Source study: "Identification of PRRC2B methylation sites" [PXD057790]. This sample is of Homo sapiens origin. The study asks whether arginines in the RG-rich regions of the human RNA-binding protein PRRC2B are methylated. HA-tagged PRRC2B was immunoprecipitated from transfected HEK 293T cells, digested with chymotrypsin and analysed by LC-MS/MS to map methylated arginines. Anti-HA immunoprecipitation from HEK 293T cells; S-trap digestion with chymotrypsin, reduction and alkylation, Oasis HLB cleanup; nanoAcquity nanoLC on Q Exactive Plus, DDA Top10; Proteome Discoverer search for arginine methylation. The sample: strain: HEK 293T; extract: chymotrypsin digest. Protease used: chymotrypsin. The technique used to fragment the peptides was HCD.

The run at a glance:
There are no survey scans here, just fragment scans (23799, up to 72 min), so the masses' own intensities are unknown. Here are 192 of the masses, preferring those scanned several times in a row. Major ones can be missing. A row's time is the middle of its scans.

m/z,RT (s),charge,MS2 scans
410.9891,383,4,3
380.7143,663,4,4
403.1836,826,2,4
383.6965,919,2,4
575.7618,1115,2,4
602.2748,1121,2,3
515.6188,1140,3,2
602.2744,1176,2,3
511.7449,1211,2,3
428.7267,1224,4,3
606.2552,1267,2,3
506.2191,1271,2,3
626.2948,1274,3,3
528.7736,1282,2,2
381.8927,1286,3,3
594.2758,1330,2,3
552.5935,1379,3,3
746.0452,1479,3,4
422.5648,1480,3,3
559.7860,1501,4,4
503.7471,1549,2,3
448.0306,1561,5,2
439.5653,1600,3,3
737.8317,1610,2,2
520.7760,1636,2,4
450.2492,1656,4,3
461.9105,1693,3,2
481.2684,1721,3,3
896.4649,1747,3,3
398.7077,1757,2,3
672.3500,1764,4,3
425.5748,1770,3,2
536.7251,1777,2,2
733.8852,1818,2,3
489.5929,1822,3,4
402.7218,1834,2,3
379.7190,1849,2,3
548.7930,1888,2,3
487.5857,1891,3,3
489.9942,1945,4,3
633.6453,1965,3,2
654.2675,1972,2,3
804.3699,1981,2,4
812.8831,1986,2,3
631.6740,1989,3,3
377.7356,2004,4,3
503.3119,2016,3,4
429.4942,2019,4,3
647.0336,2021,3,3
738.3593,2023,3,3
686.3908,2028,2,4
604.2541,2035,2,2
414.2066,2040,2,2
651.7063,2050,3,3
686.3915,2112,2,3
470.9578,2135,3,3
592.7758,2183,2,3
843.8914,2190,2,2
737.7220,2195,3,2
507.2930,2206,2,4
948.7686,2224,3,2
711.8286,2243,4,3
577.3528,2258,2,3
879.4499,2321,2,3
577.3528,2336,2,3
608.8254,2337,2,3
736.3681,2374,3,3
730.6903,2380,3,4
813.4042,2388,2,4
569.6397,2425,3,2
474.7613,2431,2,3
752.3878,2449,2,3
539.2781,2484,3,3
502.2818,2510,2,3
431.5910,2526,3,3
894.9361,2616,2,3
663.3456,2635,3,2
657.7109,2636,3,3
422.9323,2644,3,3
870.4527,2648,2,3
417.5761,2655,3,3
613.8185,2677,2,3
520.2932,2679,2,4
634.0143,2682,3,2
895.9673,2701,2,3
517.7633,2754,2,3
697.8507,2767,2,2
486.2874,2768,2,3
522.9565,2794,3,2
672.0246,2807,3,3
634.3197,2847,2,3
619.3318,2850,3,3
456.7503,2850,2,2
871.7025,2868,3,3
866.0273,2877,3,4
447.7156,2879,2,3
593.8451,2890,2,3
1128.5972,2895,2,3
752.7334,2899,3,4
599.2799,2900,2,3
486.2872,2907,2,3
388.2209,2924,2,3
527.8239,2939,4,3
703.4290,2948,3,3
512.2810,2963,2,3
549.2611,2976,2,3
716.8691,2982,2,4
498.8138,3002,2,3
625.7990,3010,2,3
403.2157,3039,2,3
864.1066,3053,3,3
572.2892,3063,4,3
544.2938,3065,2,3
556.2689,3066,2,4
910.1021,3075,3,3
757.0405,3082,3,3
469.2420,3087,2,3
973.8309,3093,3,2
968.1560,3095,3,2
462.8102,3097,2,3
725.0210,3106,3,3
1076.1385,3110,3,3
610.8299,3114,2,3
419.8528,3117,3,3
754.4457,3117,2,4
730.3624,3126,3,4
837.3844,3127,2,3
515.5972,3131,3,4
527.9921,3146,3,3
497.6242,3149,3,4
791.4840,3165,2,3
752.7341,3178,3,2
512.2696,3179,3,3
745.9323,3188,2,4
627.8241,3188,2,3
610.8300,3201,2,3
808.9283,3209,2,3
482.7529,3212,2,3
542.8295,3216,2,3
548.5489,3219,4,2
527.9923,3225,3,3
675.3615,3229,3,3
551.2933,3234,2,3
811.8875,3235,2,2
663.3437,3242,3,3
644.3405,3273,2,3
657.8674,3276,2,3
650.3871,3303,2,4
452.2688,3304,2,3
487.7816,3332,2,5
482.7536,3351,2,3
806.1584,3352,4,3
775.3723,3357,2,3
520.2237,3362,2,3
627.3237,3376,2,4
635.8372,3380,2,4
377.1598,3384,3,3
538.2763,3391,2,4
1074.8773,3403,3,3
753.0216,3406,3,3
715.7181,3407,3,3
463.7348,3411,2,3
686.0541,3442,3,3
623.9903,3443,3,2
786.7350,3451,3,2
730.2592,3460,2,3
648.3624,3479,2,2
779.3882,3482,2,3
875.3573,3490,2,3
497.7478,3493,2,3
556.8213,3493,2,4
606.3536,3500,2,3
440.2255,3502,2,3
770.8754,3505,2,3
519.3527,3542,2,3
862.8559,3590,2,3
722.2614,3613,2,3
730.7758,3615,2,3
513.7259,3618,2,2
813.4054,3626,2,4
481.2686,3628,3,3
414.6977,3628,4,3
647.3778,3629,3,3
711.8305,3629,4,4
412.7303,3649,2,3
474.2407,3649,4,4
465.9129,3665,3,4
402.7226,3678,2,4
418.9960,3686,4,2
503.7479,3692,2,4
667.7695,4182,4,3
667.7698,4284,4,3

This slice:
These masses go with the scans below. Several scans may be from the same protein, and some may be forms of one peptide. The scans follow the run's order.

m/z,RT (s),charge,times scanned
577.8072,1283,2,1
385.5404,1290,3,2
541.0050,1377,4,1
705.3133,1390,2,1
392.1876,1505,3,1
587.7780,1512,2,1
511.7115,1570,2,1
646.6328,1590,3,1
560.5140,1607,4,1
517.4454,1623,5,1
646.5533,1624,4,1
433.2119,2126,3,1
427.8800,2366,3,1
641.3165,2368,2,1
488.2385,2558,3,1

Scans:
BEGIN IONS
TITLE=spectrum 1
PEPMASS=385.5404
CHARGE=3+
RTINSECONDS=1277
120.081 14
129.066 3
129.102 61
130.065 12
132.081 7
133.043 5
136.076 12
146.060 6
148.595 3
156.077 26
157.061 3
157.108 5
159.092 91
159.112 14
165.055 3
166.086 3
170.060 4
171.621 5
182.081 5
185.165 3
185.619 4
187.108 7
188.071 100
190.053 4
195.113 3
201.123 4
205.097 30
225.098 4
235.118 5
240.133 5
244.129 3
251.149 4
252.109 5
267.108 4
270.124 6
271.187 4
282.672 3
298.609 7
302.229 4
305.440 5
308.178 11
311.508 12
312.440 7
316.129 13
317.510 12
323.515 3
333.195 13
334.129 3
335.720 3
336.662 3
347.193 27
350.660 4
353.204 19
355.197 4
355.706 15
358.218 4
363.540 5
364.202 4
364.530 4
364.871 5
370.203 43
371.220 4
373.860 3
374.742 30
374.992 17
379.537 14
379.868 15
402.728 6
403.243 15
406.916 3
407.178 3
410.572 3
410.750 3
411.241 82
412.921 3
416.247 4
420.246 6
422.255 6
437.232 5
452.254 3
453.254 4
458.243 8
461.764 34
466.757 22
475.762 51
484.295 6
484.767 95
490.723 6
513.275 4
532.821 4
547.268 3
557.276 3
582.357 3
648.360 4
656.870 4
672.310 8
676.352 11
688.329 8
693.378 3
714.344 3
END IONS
Interpretation: RRGPPEKEW
P(correct): 99%
Other possibilities: none in contention
Peak assignments:
ion	m/z
y1	205.097
y5	688.329
b2(2+)	157.108
b3(2+)	185.619
b5(2+)	282.672
b6	693.378
b6(2+)	347.193
b7(2+)	411.241
b8(2+)	475.762
y2-H2O	316.129
b2-NH3(2+)	148.595
b3-NH3	353.204
b6-NH3	676.352
b7-NH3(2+)	402.728
b8-H2O(2+)	466.757
parent-H2O(3+)	379.537
parent-NH3(3+)	379.868
int(PEK)	355.197
W immonium	159.092

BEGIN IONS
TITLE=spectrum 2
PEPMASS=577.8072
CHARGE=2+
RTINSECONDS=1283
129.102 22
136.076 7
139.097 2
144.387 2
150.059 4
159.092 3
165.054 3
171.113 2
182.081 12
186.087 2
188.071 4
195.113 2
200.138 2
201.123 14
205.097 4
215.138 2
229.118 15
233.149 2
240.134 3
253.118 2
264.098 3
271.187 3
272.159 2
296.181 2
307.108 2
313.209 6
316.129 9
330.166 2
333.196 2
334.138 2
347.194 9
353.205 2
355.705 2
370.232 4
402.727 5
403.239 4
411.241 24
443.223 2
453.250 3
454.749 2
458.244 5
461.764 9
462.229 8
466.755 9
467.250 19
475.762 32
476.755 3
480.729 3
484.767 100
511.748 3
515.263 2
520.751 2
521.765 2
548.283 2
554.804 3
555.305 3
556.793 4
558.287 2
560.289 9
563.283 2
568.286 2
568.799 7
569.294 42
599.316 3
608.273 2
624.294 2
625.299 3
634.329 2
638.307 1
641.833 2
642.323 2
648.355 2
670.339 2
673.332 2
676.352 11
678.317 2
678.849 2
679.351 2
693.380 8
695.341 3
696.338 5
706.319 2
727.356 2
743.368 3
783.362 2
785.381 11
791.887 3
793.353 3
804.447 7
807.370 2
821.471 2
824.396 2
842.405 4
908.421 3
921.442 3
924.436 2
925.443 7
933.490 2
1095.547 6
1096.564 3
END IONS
Same neutral mass as scan 1, at another charge and at about the same time. Recurring here: scan 1's b6, b6(2+), b7(2+), b8(2+) and y1.
Interpretation: RRGPPEKEW
P(correct): 99%
Other possibilities: none in contention
Peak assignments:
ion	m/z
y1	205.097
y2	334.138
y3	462.229
y6	785.381
y7	842.405
b2	313.209
b3	370.232
b6	693.380
b6(2+)	347.194
b7	821.471
b7(2+)	411.241
b8(2+)	475.762
y2-H2O	316.129
y7-H2O	824.396
b2-NH3	296.181
b3-NH3	353.205
b6-NH3	676.352
b7-NH3	804.447
b7-NH3(2+)	402.727
b8-NH3	933.490
b8-H2O(2+)	466.755
b8-NH3(2+)	467.250
parent-H2O(2+)	568.799
parent-NH3(2+)	569.294
W immonium	159.092

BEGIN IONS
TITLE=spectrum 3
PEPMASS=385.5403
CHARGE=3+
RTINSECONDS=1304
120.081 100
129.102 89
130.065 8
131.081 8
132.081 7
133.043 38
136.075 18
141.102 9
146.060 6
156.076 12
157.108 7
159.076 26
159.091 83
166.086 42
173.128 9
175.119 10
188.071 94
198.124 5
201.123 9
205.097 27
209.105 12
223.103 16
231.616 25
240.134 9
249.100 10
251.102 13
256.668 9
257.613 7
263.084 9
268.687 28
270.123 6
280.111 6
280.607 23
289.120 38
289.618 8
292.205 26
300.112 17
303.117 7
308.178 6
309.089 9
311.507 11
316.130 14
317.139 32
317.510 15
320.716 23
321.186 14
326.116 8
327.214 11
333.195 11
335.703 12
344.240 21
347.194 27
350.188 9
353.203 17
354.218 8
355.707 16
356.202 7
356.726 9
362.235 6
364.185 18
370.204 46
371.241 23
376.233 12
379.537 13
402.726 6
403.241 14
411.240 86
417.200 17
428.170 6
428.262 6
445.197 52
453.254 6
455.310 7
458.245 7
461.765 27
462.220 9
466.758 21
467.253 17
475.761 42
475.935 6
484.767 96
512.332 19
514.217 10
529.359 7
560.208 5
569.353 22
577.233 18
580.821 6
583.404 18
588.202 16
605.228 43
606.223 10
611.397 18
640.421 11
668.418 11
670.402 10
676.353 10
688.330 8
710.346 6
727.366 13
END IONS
Same precursor as scan 1 and at about the same time. Shared peaks include scan 1's b2(2+), b6(2+), b7(2+), b8(2+), y1 and y5.
Interpretation: RRGPPEKEW
P(correct): 98%
Other possibilities: none in contention
Peak assignments:
ion	m/z
y1	205.097
y5	688.330
b2(2+)	157.108
b6(2+)	347.194
b7(2+)	411.240
b8(2+)	475.761
y2-H2O	316.130
b3-NH3	353.203
b6-NH3	676.353
b7-NH3(2+)	402.726
b8-H2O(2+)	466.758
b8-NH3(2+)	467.253
parent-H2O(3+)	379.537
W immonium	159.091

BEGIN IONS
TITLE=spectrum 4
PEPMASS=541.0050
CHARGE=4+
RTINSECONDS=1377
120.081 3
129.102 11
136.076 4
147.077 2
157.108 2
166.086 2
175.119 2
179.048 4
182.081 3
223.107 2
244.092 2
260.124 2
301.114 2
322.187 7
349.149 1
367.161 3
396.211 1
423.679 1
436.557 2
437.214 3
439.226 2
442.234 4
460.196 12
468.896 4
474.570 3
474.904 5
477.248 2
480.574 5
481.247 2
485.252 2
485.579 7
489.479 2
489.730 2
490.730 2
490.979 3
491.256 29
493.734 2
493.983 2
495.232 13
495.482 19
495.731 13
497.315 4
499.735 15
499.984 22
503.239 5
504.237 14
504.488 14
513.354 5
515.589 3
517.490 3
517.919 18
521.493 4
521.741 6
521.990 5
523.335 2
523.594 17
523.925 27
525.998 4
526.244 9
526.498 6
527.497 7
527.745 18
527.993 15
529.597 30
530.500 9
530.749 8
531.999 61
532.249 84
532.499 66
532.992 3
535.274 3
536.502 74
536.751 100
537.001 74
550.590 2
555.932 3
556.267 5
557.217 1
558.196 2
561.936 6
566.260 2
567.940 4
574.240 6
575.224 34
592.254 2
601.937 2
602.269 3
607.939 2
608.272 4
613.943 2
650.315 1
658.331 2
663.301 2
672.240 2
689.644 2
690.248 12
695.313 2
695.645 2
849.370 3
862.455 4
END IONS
Interpretation: RGMDDDRGPRRGPEEDRF
P(correct): 99%
Other possibilities: none in contention
Peak assignments:
ion	m/z
y1	166.086
y2	322.187
y3	437.214
y4	566.260
y7	849.370
y8(2+)	503.239
y11(2+)	658.331
y11(3+)	439.226
y12(3+)	491.256
y13(3+)	529.597
y14(3+)	567.940
b4	460.196
b5	575.224
b6	690.248
b7(2+)	423.679
b16(3+)	613.943
b5-H2O	557.217
b5-NH3	558.196
b6-H2O	672.240
parent-H2O(4+)	536.502
parent-NH3(4+)	536.751
F immonium	120.081
parent-NH3(4+) isotope	537.001

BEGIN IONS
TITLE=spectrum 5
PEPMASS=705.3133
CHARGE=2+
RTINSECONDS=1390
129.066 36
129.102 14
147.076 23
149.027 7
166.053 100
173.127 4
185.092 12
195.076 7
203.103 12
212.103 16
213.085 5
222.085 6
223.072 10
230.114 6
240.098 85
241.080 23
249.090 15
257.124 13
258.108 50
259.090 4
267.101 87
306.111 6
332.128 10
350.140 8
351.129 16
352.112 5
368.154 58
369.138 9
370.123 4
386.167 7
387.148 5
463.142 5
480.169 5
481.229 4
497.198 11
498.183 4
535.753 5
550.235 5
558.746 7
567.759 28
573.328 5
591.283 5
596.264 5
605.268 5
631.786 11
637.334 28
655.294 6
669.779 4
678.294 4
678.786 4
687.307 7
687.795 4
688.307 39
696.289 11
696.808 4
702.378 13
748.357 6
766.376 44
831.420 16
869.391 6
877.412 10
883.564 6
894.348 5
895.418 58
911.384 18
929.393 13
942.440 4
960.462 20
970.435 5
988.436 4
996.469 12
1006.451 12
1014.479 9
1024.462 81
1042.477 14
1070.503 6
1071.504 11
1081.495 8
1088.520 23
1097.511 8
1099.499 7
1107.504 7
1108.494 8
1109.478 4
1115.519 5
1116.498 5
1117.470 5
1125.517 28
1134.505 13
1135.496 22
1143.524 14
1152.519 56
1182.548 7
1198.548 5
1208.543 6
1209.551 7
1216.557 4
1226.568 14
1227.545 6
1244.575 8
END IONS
Interpretation: EQQEEERITTM(+15.99)
P(correct): 99%
Other possibilities: none in contention
Peak assignments:
ion	m/z
y1	166.053
y2	267.101
y4	481.229
y5	637.334
y6	766.376
y7	895.418
y8	1024.462
y9	1152.519
b2	258.108
b3	386.167
b7	929.393
b8	1042.477
b9	1143.524
b10	1244.575
y2-CH4SO	203.103
y2-H2O	249.090
y3-H2O	350.140
y6-CH4SO	702.378
y7-CH4SO	831.420
y7-H2O	877.412
y8-CH4SO	960.462
y8-H2O	1006.451
y9-CH4SO	1088.520
y9-H2O	1134.505
y9-NH3	1135.496
y9-H2O(2+)	567.759
y10-H2O(2+)	631.786
b2-H2O	240.098
b2-NH3	241.080
b3-NH3	369.138
b4-H2O	497.198
b4-NH3	498.183
b7-H2O	911.384
b9-H2O	1125.517
b10-H2O	1226.568
b10-NH3	1227.545
a2	230.114
a8	1014.479
int(QQ)	257.124
int(EE)	259.090
int(QEE)	387.148

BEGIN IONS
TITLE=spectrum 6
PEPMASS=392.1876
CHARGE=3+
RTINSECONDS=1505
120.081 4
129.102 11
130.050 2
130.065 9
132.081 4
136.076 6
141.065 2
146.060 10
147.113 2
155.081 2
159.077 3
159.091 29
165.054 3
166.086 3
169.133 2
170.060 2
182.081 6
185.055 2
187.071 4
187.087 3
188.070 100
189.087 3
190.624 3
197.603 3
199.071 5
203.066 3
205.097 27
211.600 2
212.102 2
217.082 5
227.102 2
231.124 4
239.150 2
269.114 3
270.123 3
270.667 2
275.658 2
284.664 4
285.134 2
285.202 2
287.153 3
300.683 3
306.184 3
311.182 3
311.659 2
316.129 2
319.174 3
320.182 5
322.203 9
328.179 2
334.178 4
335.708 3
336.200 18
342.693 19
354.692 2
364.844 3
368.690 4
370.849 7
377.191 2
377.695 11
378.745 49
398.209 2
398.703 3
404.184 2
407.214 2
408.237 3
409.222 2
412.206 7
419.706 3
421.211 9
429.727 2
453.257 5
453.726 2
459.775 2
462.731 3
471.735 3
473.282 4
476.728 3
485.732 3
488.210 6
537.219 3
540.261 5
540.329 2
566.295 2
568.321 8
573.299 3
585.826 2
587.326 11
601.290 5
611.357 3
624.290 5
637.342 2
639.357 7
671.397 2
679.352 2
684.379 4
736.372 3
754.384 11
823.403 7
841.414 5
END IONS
Interpretation: RKGPEADSEW
P(correct): 99%
Other possibilities: none in contention
Peak assignments:
ion	m/z
y1	205.097
b2	285.202
b5	568.321
b5(2+)	284.664
b6	639.357
b6(2+)	320.182
b7	754.384
b7(2+)	377.695
b8	841.414
b8(2+)	421.211
b9(2+)	485.732
y1-H2O	187.087
y2-H2O	316.129
b5-H2O(2+)	275.658
b7-H2O	736.372
b7-H2O(2+)	368.690
b8-H2O	823.403
b8-H2O(2+)	412.206
b9-H2O(2+)	476.728
a5	540.329
a6	611.357
W immonium	159.091

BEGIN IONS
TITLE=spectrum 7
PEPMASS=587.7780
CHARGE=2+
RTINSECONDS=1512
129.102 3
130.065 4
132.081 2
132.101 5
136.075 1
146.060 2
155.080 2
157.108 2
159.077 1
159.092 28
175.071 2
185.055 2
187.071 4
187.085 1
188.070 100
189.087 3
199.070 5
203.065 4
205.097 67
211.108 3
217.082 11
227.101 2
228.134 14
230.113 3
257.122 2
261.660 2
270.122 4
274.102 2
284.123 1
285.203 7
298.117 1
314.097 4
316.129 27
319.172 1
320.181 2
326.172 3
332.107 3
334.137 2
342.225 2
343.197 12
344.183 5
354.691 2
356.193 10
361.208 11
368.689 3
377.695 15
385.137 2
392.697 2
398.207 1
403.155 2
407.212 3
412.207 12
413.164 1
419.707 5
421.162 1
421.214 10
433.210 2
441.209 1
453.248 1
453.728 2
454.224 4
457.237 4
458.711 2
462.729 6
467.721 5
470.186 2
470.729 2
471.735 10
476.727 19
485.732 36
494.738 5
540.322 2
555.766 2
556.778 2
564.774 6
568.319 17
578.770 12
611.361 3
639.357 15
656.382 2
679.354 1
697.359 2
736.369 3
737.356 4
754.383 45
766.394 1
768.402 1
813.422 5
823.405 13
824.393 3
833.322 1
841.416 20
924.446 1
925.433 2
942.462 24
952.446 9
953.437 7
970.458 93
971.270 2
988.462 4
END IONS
Same neutral mass as scan 6, at another charge and at about the same time. Recurring here: scan 6's b6, b6(2+), b7, b7(2+), b8, b8(2+), b9(2+) and y1.
Interpretation: RKGPEADSEW
P(correct): 99%
Other possibilities: none in contention
Peak assignments:
ion	m/z
y1	205.097
y2	334.137
y7	833.322
b2	285.203
b3	342.225
b5	568.319
b6	639.357
b6(2+)	320.181
b7	754.383
b7(2+)	377.695
b8	841.416
b8(2+)	421.214
b9	970.458
b9(2+)	485.732
y1-H2O	187.085
y2-H2O	316.129
b7-H2O	736.369
b7-NH3	737.356
b7-H2O(2+)	368.689
b8-H2O	823.405
b8-NH3	824.393
b8-H2O(2+)	412.207
b9-H2O	952.446
b9-NH3	953.437
b9-H2O(2+)	476.727
a5	540.322
a6	611.361
a8	813.422
a9	942.462
parent-H2O(2+)	578.770
int(GP)	155.080
int(AD-CO)	159.077
int(DS-CO)	175.071
int(DS-H2O)	185.055
int(AD)	187.071
int(SE-CO)	189.087
int(SE-H2O)	199.070
int(DS)	203.065
int(SE)	217.082
int(PE)	227.101
int(ADS)	274.102
int(GPE)	284.123
int(DSE-H2O)	314.097
int(DSE)	332.107
int(PEAD)	413.164
W immonium	159.092

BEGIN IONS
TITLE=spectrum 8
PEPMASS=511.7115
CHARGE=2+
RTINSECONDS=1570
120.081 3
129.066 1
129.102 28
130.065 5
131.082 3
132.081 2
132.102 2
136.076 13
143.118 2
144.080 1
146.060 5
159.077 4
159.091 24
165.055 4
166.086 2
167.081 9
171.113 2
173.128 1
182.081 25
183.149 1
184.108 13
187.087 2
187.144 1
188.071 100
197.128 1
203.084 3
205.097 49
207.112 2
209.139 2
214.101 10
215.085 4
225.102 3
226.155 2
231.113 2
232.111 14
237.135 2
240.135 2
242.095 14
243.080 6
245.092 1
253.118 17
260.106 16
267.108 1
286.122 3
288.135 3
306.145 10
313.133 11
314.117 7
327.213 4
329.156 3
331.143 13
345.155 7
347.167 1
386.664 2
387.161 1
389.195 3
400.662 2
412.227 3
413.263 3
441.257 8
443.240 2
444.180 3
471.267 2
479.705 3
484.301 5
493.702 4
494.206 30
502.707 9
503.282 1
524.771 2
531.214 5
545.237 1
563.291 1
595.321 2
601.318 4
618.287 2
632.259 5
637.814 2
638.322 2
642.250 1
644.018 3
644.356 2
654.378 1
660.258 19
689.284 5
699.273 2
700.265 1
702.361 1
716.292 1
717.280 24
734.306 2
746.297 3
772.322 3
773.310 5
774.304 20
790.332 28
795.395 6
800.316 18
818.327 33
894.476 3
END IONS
Interpretation: GDRDSEGTW
P(correct): 99%
Other possibilities: none in contention
Peak assignments:
ion	m/z
y1	205.097
y2	306.145
b3	329.156
b4	444.180
b5	531.214
b6	660.258
b7	717.280
b8	818.327
y1-H2O	187.087
y2-H2O	288.135
y3-H2O	345.155
b6-H2O	642.250
b7-H2O	699.273
b8-H2O	800.316
b8-H2O(2+)	400.662
a6	632.259
a7	689.284
a8	790.332
parent-H2O(2+)	502.707
int(DRD)	387.161
W immonium	159.091

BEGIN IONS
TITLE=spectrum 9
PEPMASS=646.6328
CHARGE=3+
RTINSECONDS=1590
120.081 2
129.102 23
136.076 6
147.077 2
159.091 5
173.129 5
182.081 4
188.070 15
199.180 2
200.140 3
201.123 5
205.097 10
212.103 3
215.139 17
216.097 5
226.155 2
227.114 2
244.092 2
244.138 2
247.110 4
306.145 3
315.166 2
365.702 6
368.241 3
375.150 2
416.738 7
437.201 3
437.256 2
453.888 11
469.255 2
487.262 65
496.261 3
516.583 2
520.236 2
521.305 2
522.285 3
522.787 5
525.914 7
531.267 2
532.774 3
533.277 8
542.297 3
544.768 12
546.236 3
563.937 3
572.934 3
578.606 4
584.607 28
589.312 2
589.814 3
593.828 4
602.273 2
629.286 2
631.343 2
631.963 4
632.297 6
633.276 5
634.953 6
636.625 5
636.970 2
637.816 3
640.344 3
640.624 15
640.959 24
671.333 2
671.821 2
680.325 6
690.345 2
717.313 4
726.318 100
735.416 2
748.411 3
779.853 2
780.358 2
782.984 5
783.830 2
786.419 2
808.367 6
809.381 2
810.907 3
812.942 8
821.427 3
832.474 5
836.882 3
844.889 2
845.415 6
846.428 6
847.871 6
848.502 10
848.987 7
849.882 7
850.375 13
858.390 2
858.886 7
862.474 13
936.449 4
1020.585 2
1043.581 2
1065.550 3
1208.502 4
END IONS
Interpretation: SRKDSRWGDRDSEGTW
P(correct): 99%
Other possibilities: none in contention
Peak assignments:
ion	m/z
y1	205.097
y2	306.145
y7	850.375
y10	1208.502
y12(2+)	726.318
y13(2+)	783.830
y14(2+)	847.871
b2	244.138
b4	487.262
b6(2+)	365.702
b9(2+)	544.768
b11(2+)	680.325
y12-H2O(2+)	717.313
b2-NH3	227.114
b4-H2O	469.255
b11-H2O(2+)	671.333
b11-NH3(2+)	671.821
b13-NH3(2+)	779.853
b14-NH3(2+)	808.367
b15-H2O(2+)	858.390
b15-NH3(2+)	858.886
parent-H2O(3+)	640.624
parent-NH3(3+)	640.959
int(SEGT)	375.150
W immonium	159.091
b13-NH3(2+) isotope	780.358

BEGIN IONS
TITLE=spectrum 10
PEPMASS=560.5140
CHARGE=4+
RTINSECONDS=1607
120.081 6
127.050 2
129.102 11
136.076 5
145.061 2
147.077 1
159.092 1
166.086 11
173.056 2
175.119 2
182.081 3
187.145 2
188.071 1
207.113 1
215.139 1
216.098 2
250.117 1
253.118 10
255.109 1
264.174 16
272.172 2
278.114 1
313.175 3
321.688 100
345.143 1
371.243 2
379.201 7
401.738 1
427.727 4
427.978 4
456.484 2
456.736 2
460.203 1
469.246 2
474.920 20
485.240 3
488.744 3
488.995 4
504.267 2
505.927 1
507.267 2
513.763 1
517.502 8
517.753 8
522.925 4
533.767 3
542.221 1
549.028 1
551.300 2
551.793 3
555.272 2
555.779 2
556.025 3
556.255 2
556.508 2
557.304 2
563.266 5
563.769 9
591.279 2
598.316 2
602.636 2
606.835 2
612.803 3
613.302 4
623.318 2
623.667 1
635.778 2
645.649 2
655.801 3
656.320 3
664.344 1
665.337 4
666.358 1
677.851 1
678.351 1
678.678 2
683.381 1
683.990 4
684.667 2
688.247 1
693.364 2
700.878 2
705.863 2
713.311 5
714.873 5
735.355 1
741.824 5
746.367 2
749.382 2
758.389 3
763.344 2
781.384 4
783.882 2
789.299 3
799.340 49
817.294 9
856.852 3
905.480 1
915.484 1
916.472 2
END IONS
Interpretation: GDDEDREPSLRPDDDRVPR
P(correct): 99%
Other possibilities: none in contention
Peak assignments:
ion	m/z
y1	175.119
y2	272.172
y3	371.243
y4(2+)	264.174
y5(2+)	321.688
y6(2+)	379.201
y8(2+)	485.240
y12(3+)	474.920
y16(4+)	488.744
y17(4+)	517.502
b2	173.056
b6	688.247
b7	817.294
b13(2+)	741.824
b14(2+)	799.340
b15(2+)	856.852
y5-NH3(2+)	313.175
a2	145.061
a7	789.299
parent-NH3(4+)	556.255
int(PSLRPD)	666.358
y16(4+) isotope	488.995
y17(4+) isotope	517.753
parent-NH3(4+) isotope	556.508

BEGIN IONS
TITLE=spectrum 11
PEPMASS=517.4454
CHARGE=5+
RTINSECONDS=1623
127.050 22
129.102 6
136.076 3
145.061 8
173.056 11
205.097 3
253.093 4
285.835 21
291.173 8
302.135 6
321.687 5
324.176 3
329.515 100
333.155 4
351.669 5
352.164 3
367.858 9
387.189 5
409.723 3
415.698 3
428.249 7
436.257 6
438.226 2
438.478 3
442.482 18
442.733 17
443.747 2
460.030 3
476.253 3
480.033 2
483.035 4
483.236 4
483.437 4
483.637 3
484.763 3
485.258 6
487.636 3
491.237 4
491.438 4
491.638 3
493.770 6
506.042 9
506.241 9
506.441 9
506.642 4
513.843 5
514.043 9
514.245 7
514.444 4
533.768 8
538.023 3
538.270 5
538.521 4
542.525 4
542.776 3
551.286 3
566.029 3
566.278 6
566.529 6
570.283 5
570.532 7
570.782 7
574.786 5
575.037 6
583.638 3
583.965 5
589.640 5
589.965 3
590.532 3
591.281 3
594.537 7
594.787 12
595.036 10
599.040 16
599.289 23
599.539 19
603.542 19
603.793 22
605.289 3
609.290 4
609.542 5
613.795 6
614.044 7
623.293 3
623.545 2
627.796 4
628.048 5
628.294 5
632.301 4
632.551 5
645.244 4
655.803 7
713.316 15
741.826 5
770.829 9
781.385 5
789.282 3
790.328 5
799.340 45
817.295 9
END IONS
Against scan 10, this peptide measures about 344.16 Da heavier. The peaks in common include scan 10's b2, b7, b13(2+) and b14(2+). Moved by the same mass, divided by the ion's charge: that scan's y4(2+) to 436.257 (y7(2+) here), y5(2+) to 493.770 (y8(2+) here), y6(2+) to 551.286 (y9(2+) here), y12(3+) to 589.640 (y15(3+) here).
Interpretation: GDDEDREPSLRPDDDRVPRRGM
P(correct): 60%
Other possibilities: none in contention
Peak assignments:
ion	m/z
y7(2+)	436.257
y7(3+)	291.173
y8(2+)	493.770
y8(3+)	329.515
y9(2+)	551.286
y9(3+)	367.858
y15(3+)	589.640
y19(5+)	460.030
y20(5+)	483.035
y21(5+)	506.042
b2	173.056
b7	817.295
b13(2+)	741.826
b14(2+)	799.340
y8-H2O(2+)	484.763
y8-NH3(2+)	485.258
b14-H2O(2+)	790.328
a2	145.061
parent-H2O(5+)	513.843
parent-NH3(5+)	514.043
y20(5+) isotope	483.236
y20(5+) 2nd isotope	483.437
y20(5+) 3rd isotope	483.637
y21(5+) isotope	506.241
y21(5+) 2nd isotope	506.441
y21(5+) 3rd isotope	506.642
parent-NH3(5+) isotope	514.245
parent-NH3(5+) 2nd isotope	514.444

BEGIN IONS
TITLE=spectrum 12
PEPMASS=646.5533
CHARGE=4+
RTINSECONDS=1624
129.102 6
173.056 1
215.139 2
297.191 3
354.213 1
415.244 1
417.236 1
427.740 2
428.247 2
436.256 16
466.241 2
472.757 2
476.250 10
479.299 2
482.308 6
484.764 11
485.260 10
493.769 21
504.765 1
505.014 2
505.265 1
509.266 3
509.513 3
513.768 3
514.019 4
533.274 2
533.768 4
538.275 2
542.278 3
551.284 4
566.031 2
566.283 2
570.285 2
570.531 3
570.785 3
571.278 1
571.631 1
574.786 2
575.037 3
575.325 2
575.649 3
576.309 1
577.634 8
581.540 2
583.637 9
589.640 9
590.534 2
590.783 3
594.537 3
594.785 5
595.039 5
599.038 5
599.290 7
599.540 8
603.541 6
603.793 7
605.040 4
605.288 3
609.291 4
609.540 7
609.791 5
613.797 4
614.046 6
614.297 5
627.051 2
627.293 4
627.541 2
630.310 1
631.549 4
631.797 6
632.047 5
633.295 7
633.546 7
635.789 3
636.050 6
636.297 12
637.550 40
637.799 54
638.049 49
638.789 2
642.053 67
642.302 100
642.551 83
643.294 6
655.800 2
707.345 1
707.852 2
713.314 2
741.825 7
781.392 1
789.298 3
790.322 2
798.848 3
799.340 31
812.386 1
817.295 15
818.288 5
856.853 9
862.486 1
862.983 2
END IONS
Compared with scan 10, this peptide measures about 344.16 Da heavier. Recurring here: scan 10's b2, b7, b13(2+), b14(2+) and b15(2+). Moved by the same mass, divided by the ion's charge: that scan's y4(2+) to 436.256 (y7(2+) here), y5(2+) to 493.769 (y8(2+) here), y6(2+) to 551.284 (y9(2+) here), y12(3+) to 589.640 (y15(3+) here), y16(4+) to 574.786 (y19(4+) here).
Interpretation: GDDEDREPSLRPDDDRVPRRGM
P(correct): 90%
Other possibilities: none in contention
Peak assignments:
ion	m/z
y7(2+)	436.256
y8(2+)	493.769
y9(2+)	551.284
y15(3+)	589.640
y19(4+)	574.786
y20(4+)	603.541
b2	173.056
b7	817.295
b11(2+)	635.789
b13(2+)	741.825
b14(2+)	799.340
b15(2+)	856.853
y7-NH3(2+)	427.740
y8-H2O(2+)	484.764
y8-NH3(2+)	485.260
y9-H2O(2+)	542.278
a7	789.298
parent-H2O(4+)	642.053
parent-NH3(4+)	642.302
y19(4+) isotope	575.037
y20(4+) isotope	603.793
parent-NH3(4+) isotope	642.551

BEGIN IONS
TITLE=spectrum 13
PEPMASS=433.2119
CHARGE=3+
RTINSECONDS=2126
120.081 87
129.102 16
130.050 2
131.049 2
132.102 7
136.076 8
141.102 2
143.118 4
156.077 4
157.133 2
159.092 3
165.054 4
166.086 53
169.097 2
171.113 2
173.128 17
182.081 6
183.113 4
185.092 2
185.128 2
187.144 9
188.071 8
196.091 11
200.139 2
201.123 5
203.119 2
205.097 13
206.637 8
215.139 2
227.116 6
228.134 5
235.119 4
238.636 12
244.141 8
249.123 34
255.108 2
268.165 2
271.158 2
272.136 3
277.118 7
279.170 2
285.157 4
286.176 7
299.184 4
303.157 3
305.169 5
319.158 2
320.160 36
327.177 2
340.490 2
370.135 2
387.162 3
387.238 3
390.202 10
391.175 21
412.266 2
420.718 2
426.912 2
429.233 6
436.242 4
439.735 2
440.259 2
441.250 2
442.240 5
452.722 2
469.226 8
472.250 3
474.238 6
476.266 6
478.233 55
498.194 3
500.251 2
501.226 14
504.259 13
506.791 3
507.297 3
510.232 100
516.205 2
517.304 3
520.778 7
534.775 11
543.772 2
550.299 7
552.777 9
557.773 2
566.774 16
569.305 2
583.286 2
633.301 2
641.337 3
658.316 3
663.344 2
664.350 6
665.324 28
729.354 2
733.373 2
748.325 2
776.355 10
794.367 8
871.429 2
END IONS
Interpretation: SRM(+15.99)LEDRDLF
P(correct): 99%
Other possibilities: none in contention
Peak assignments:
ion	m/z
y1	166.086
y2	279.170
y4	550.299
y5	665.324
y6	794.367
y7(3+)	303.157
b2	244.141
b3	391.175
b3(2+)	196.091
b4	504.259
b5	633.301
b6	748.325
b7(2+)	452.722
b8(2+)	510.232
b9(2+)	566.774
y6-H2O	776.355
b2-NH3	227.116
b3-CH4SO	327.177
b4-CH4SO	440.259
b5-CH4SO	569.305
b8-H2O(2+)	501.226
b9-H2O(2+)	557.773
a4	476.266
int(DR)	272.136
int(DRD)	387.162
int(EDRD)	516.205
F immonium	120.081

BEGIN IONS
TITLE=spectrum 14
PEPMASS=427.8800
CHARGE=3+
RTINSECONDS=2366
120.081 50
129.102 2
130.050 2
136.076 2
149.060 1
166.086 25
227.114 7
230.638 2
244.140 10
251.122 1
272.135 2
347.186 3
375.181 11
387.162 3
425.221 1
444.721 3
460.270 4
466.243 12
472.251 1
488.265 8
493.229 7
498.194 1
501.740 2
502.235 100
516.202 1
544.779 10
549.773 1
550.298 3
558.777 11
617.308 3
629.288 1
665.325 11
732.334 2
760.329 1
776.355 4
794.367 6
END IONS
Against scan 13, this peptide measures about 16.00 Da lighter. Shared peaks include scan 13's b2, y1, y4, y5 and y6. Shifted by that mass, divided by the ion's charge: scan 13's b3 to 375.181, b4 to 488.265, b5 to 617.308, b6 to 732.334, b7(2+) to 444.721.
Interpretation: SRMLEDRDLF
P(correct): 99%
Other possibilities: none in contention
Peak assignments:
ion	m/z
y1	166.086
y4	550.298
y5	665.325
y6	794.367
b2	244.140
b3	375.181
b4	488.265
b5	617.308
b6	732.334
b7(2+)	444.721
b8(2+)	502.235
b9(2+)	558.777
y6-H2O	776.355
b2-NH3	227.114
b8-H2O(2+)	493.229
b9-H2O(2+)	549.773
a3	347.186
a4	460.270
int(DR)	272.135
int(DRD)	387.162
int(EDRD)	516.202
F immonium	120.081

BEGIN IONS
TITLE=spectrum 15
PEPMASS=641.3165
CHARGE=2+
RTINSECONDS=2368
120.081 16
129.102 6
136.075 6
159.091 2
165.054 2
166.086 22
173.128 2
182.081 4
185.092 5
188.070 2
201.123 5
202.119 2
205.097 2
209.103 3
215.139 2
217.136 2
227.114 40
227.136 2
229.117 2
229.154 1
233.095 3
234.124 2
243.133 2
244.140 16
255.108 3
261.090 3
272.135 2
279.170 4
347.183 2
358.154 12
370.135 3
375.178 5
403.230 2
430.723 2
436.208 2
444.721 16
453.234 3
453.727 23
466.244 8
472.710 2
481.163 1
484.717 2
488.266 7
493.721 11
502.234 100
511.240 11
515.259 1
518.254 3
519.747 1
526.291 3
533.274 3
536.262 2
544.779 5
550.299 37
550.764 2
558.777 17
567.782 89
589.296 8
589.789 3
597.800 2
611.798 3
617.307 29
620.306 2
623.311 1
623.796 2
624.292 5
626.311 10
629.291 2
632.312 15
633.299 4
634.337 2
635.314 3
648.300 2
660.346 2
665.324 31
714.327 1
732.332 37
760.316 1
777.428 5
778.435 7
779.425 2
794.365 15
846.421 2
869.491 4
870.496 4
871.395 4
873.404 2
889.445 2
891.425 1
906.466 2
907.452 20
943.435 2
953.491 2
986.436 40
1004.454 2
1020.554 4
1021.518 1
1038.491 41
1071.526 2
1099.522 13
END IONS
The same neutral mass as scan 14, at another charge and at about the same time. Shared peaks include that scan's b6, b7(2+), b8(2+), b9(2+), y1, y4, y5 and y6.
Interpretation: SRMLEDRDLF
P(correct): 99%
Other possibilities: none in contention
Peak assignments:
ion	m/z
y1	166.086
y2	279.170
y4	550.299
y5	665.324
y6	794.365
y7	907.452
y8	1038.491
y8(2+)	519.747
y9(2+)	597.800
b2	244.140
b3	375.178
b4	488.266
b5	617.307
b6	732.332
b7(2+)	444.721
b8(2+)	502.234
b9(2+)	558.777
y4-NH3	533.274
y5-NH3	648.300
y7-H2O	889.445
y8-NH3(2+)	511.240
b2-NH3	227.114
b3-NH3	358.154
b6-H2O	714.327
b7-NH3(2+)	436.208
b8-NH3	986.436
b8-NH3(2+)	493.721
b9-NH3	1099.522
a3	347.183
parent-H2O(2+)	632.312
int(DL-CO)	201.123
int(LE-CO)	215.139
int(DL)	229.117
int(LE)	243.133
int(DR)	272.135
F immonium	120.081

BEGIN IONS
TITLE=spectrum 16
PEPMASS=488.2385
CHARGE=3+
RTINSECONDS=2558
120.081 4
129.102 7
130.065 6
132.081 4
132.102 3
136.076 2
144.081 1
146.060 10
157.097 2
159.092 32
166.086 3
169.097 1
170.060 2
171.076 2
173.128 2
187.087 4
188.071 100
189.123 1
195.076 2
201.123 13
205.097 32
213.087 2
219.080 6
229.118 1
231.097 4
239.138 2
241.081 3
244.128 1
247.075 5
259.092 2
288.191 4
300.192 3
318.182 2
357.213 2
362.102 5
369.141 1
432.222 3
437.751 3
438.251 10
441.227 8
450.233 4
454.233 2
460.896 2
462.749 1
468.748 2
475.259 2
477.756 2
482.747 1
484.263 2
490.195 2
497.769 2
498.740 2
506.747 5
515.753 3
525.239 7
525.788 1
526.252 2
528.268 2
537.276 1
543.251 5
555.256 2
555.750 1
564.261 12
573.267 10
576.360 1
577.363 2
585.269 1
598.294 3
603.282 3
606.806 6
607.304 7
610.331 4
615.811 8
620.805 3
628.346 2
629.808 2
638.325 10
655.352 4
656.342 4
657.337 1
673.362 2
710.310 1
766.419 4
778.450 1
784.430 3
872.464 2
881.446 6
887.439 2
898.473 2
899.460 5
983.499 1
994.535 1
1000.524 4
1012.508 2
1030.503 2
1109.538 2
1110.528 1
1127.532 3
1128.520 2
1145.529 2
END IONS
Interpretation: EEQRIKDMDLW
P(correct): 99%
Other possibilities: none in contention
Peak assignments:
ion	m/z
y1	205.097
y2	318.182
b2	259.092
b4	543.251
b5	656.342
b6	784.430
b7	899.460
b7(2+)	450.233
b8	1030.503
b8(2+)	515.753
b9	1145.529
b9(2+)	573.267
b10(2+)	629.808
y1-H2O	187.087
b2-H2O	241.081
b3-H2O	369.141
b4-H2O	525.239
b5-H2O	638.325
b6-H2O	766.419
b7-H2O	881.446
b7-H2O(2+)	441.227
b8-H2O(2+)	506.747
b9-H2O(2+)	564.261
b10-H2O(2+)	620.805
a2	231.097
a5	628.346
int(IKD)	357.213
int(DMD)	362.102
int(KDMD)	490.195
W immonium	159.092

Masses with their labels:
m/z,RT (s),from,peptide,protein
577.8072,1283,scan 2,RRGPPEKEW,EIF3A
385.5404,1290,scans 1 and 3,RRGPPEKEW,EIF3A
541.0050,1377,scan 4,RGMDDDRGPRRGPEEDRF,EIF3A
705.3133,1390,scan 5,EQQEEERITTM(+15.99),EIF3A
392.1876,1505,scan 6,RKGPEADSEW,EIF3A
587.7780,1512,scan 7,RKGPEADSEW,EIF3A
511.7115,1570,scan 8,GDRDSEGTW,EIF3A
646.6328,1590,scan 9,SRKDSRWGDRDSEGTW,EIF3A
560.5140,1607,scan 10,GDDEDREPSLRPDDDRVPR,EIF3A
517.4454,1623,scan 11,GDDEDREPSLRPDDDRVPRRGM (uncertain),"EIF3A, if the peptide is right"
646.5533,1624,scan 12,GDDEDREPSLRPDDDRVPRRGM,EIF3A
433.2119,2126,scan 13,SRM(+15.99)LEDRDLF,EIF3A
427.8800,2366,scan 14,SRMLEDRDLF,EIF3A
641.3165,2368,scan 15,SRMLEDRDLF,EIF3A
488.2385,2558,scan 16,EEQRIKDMDLW,EIF3A

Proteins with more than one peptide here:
- Scans 1, 2, 3, 4, 5, 6, 7, 8, 9, 10, 12, 13, 14, 15 and 16: 10 peptides of Eukaryotic translation initiation factor 3 subunit A (EIF3A, Q14152). These scans cover residues 715-736, 751-760, 884-918 and 941-977 of its 1382 residues. Scan 11 may belong here too.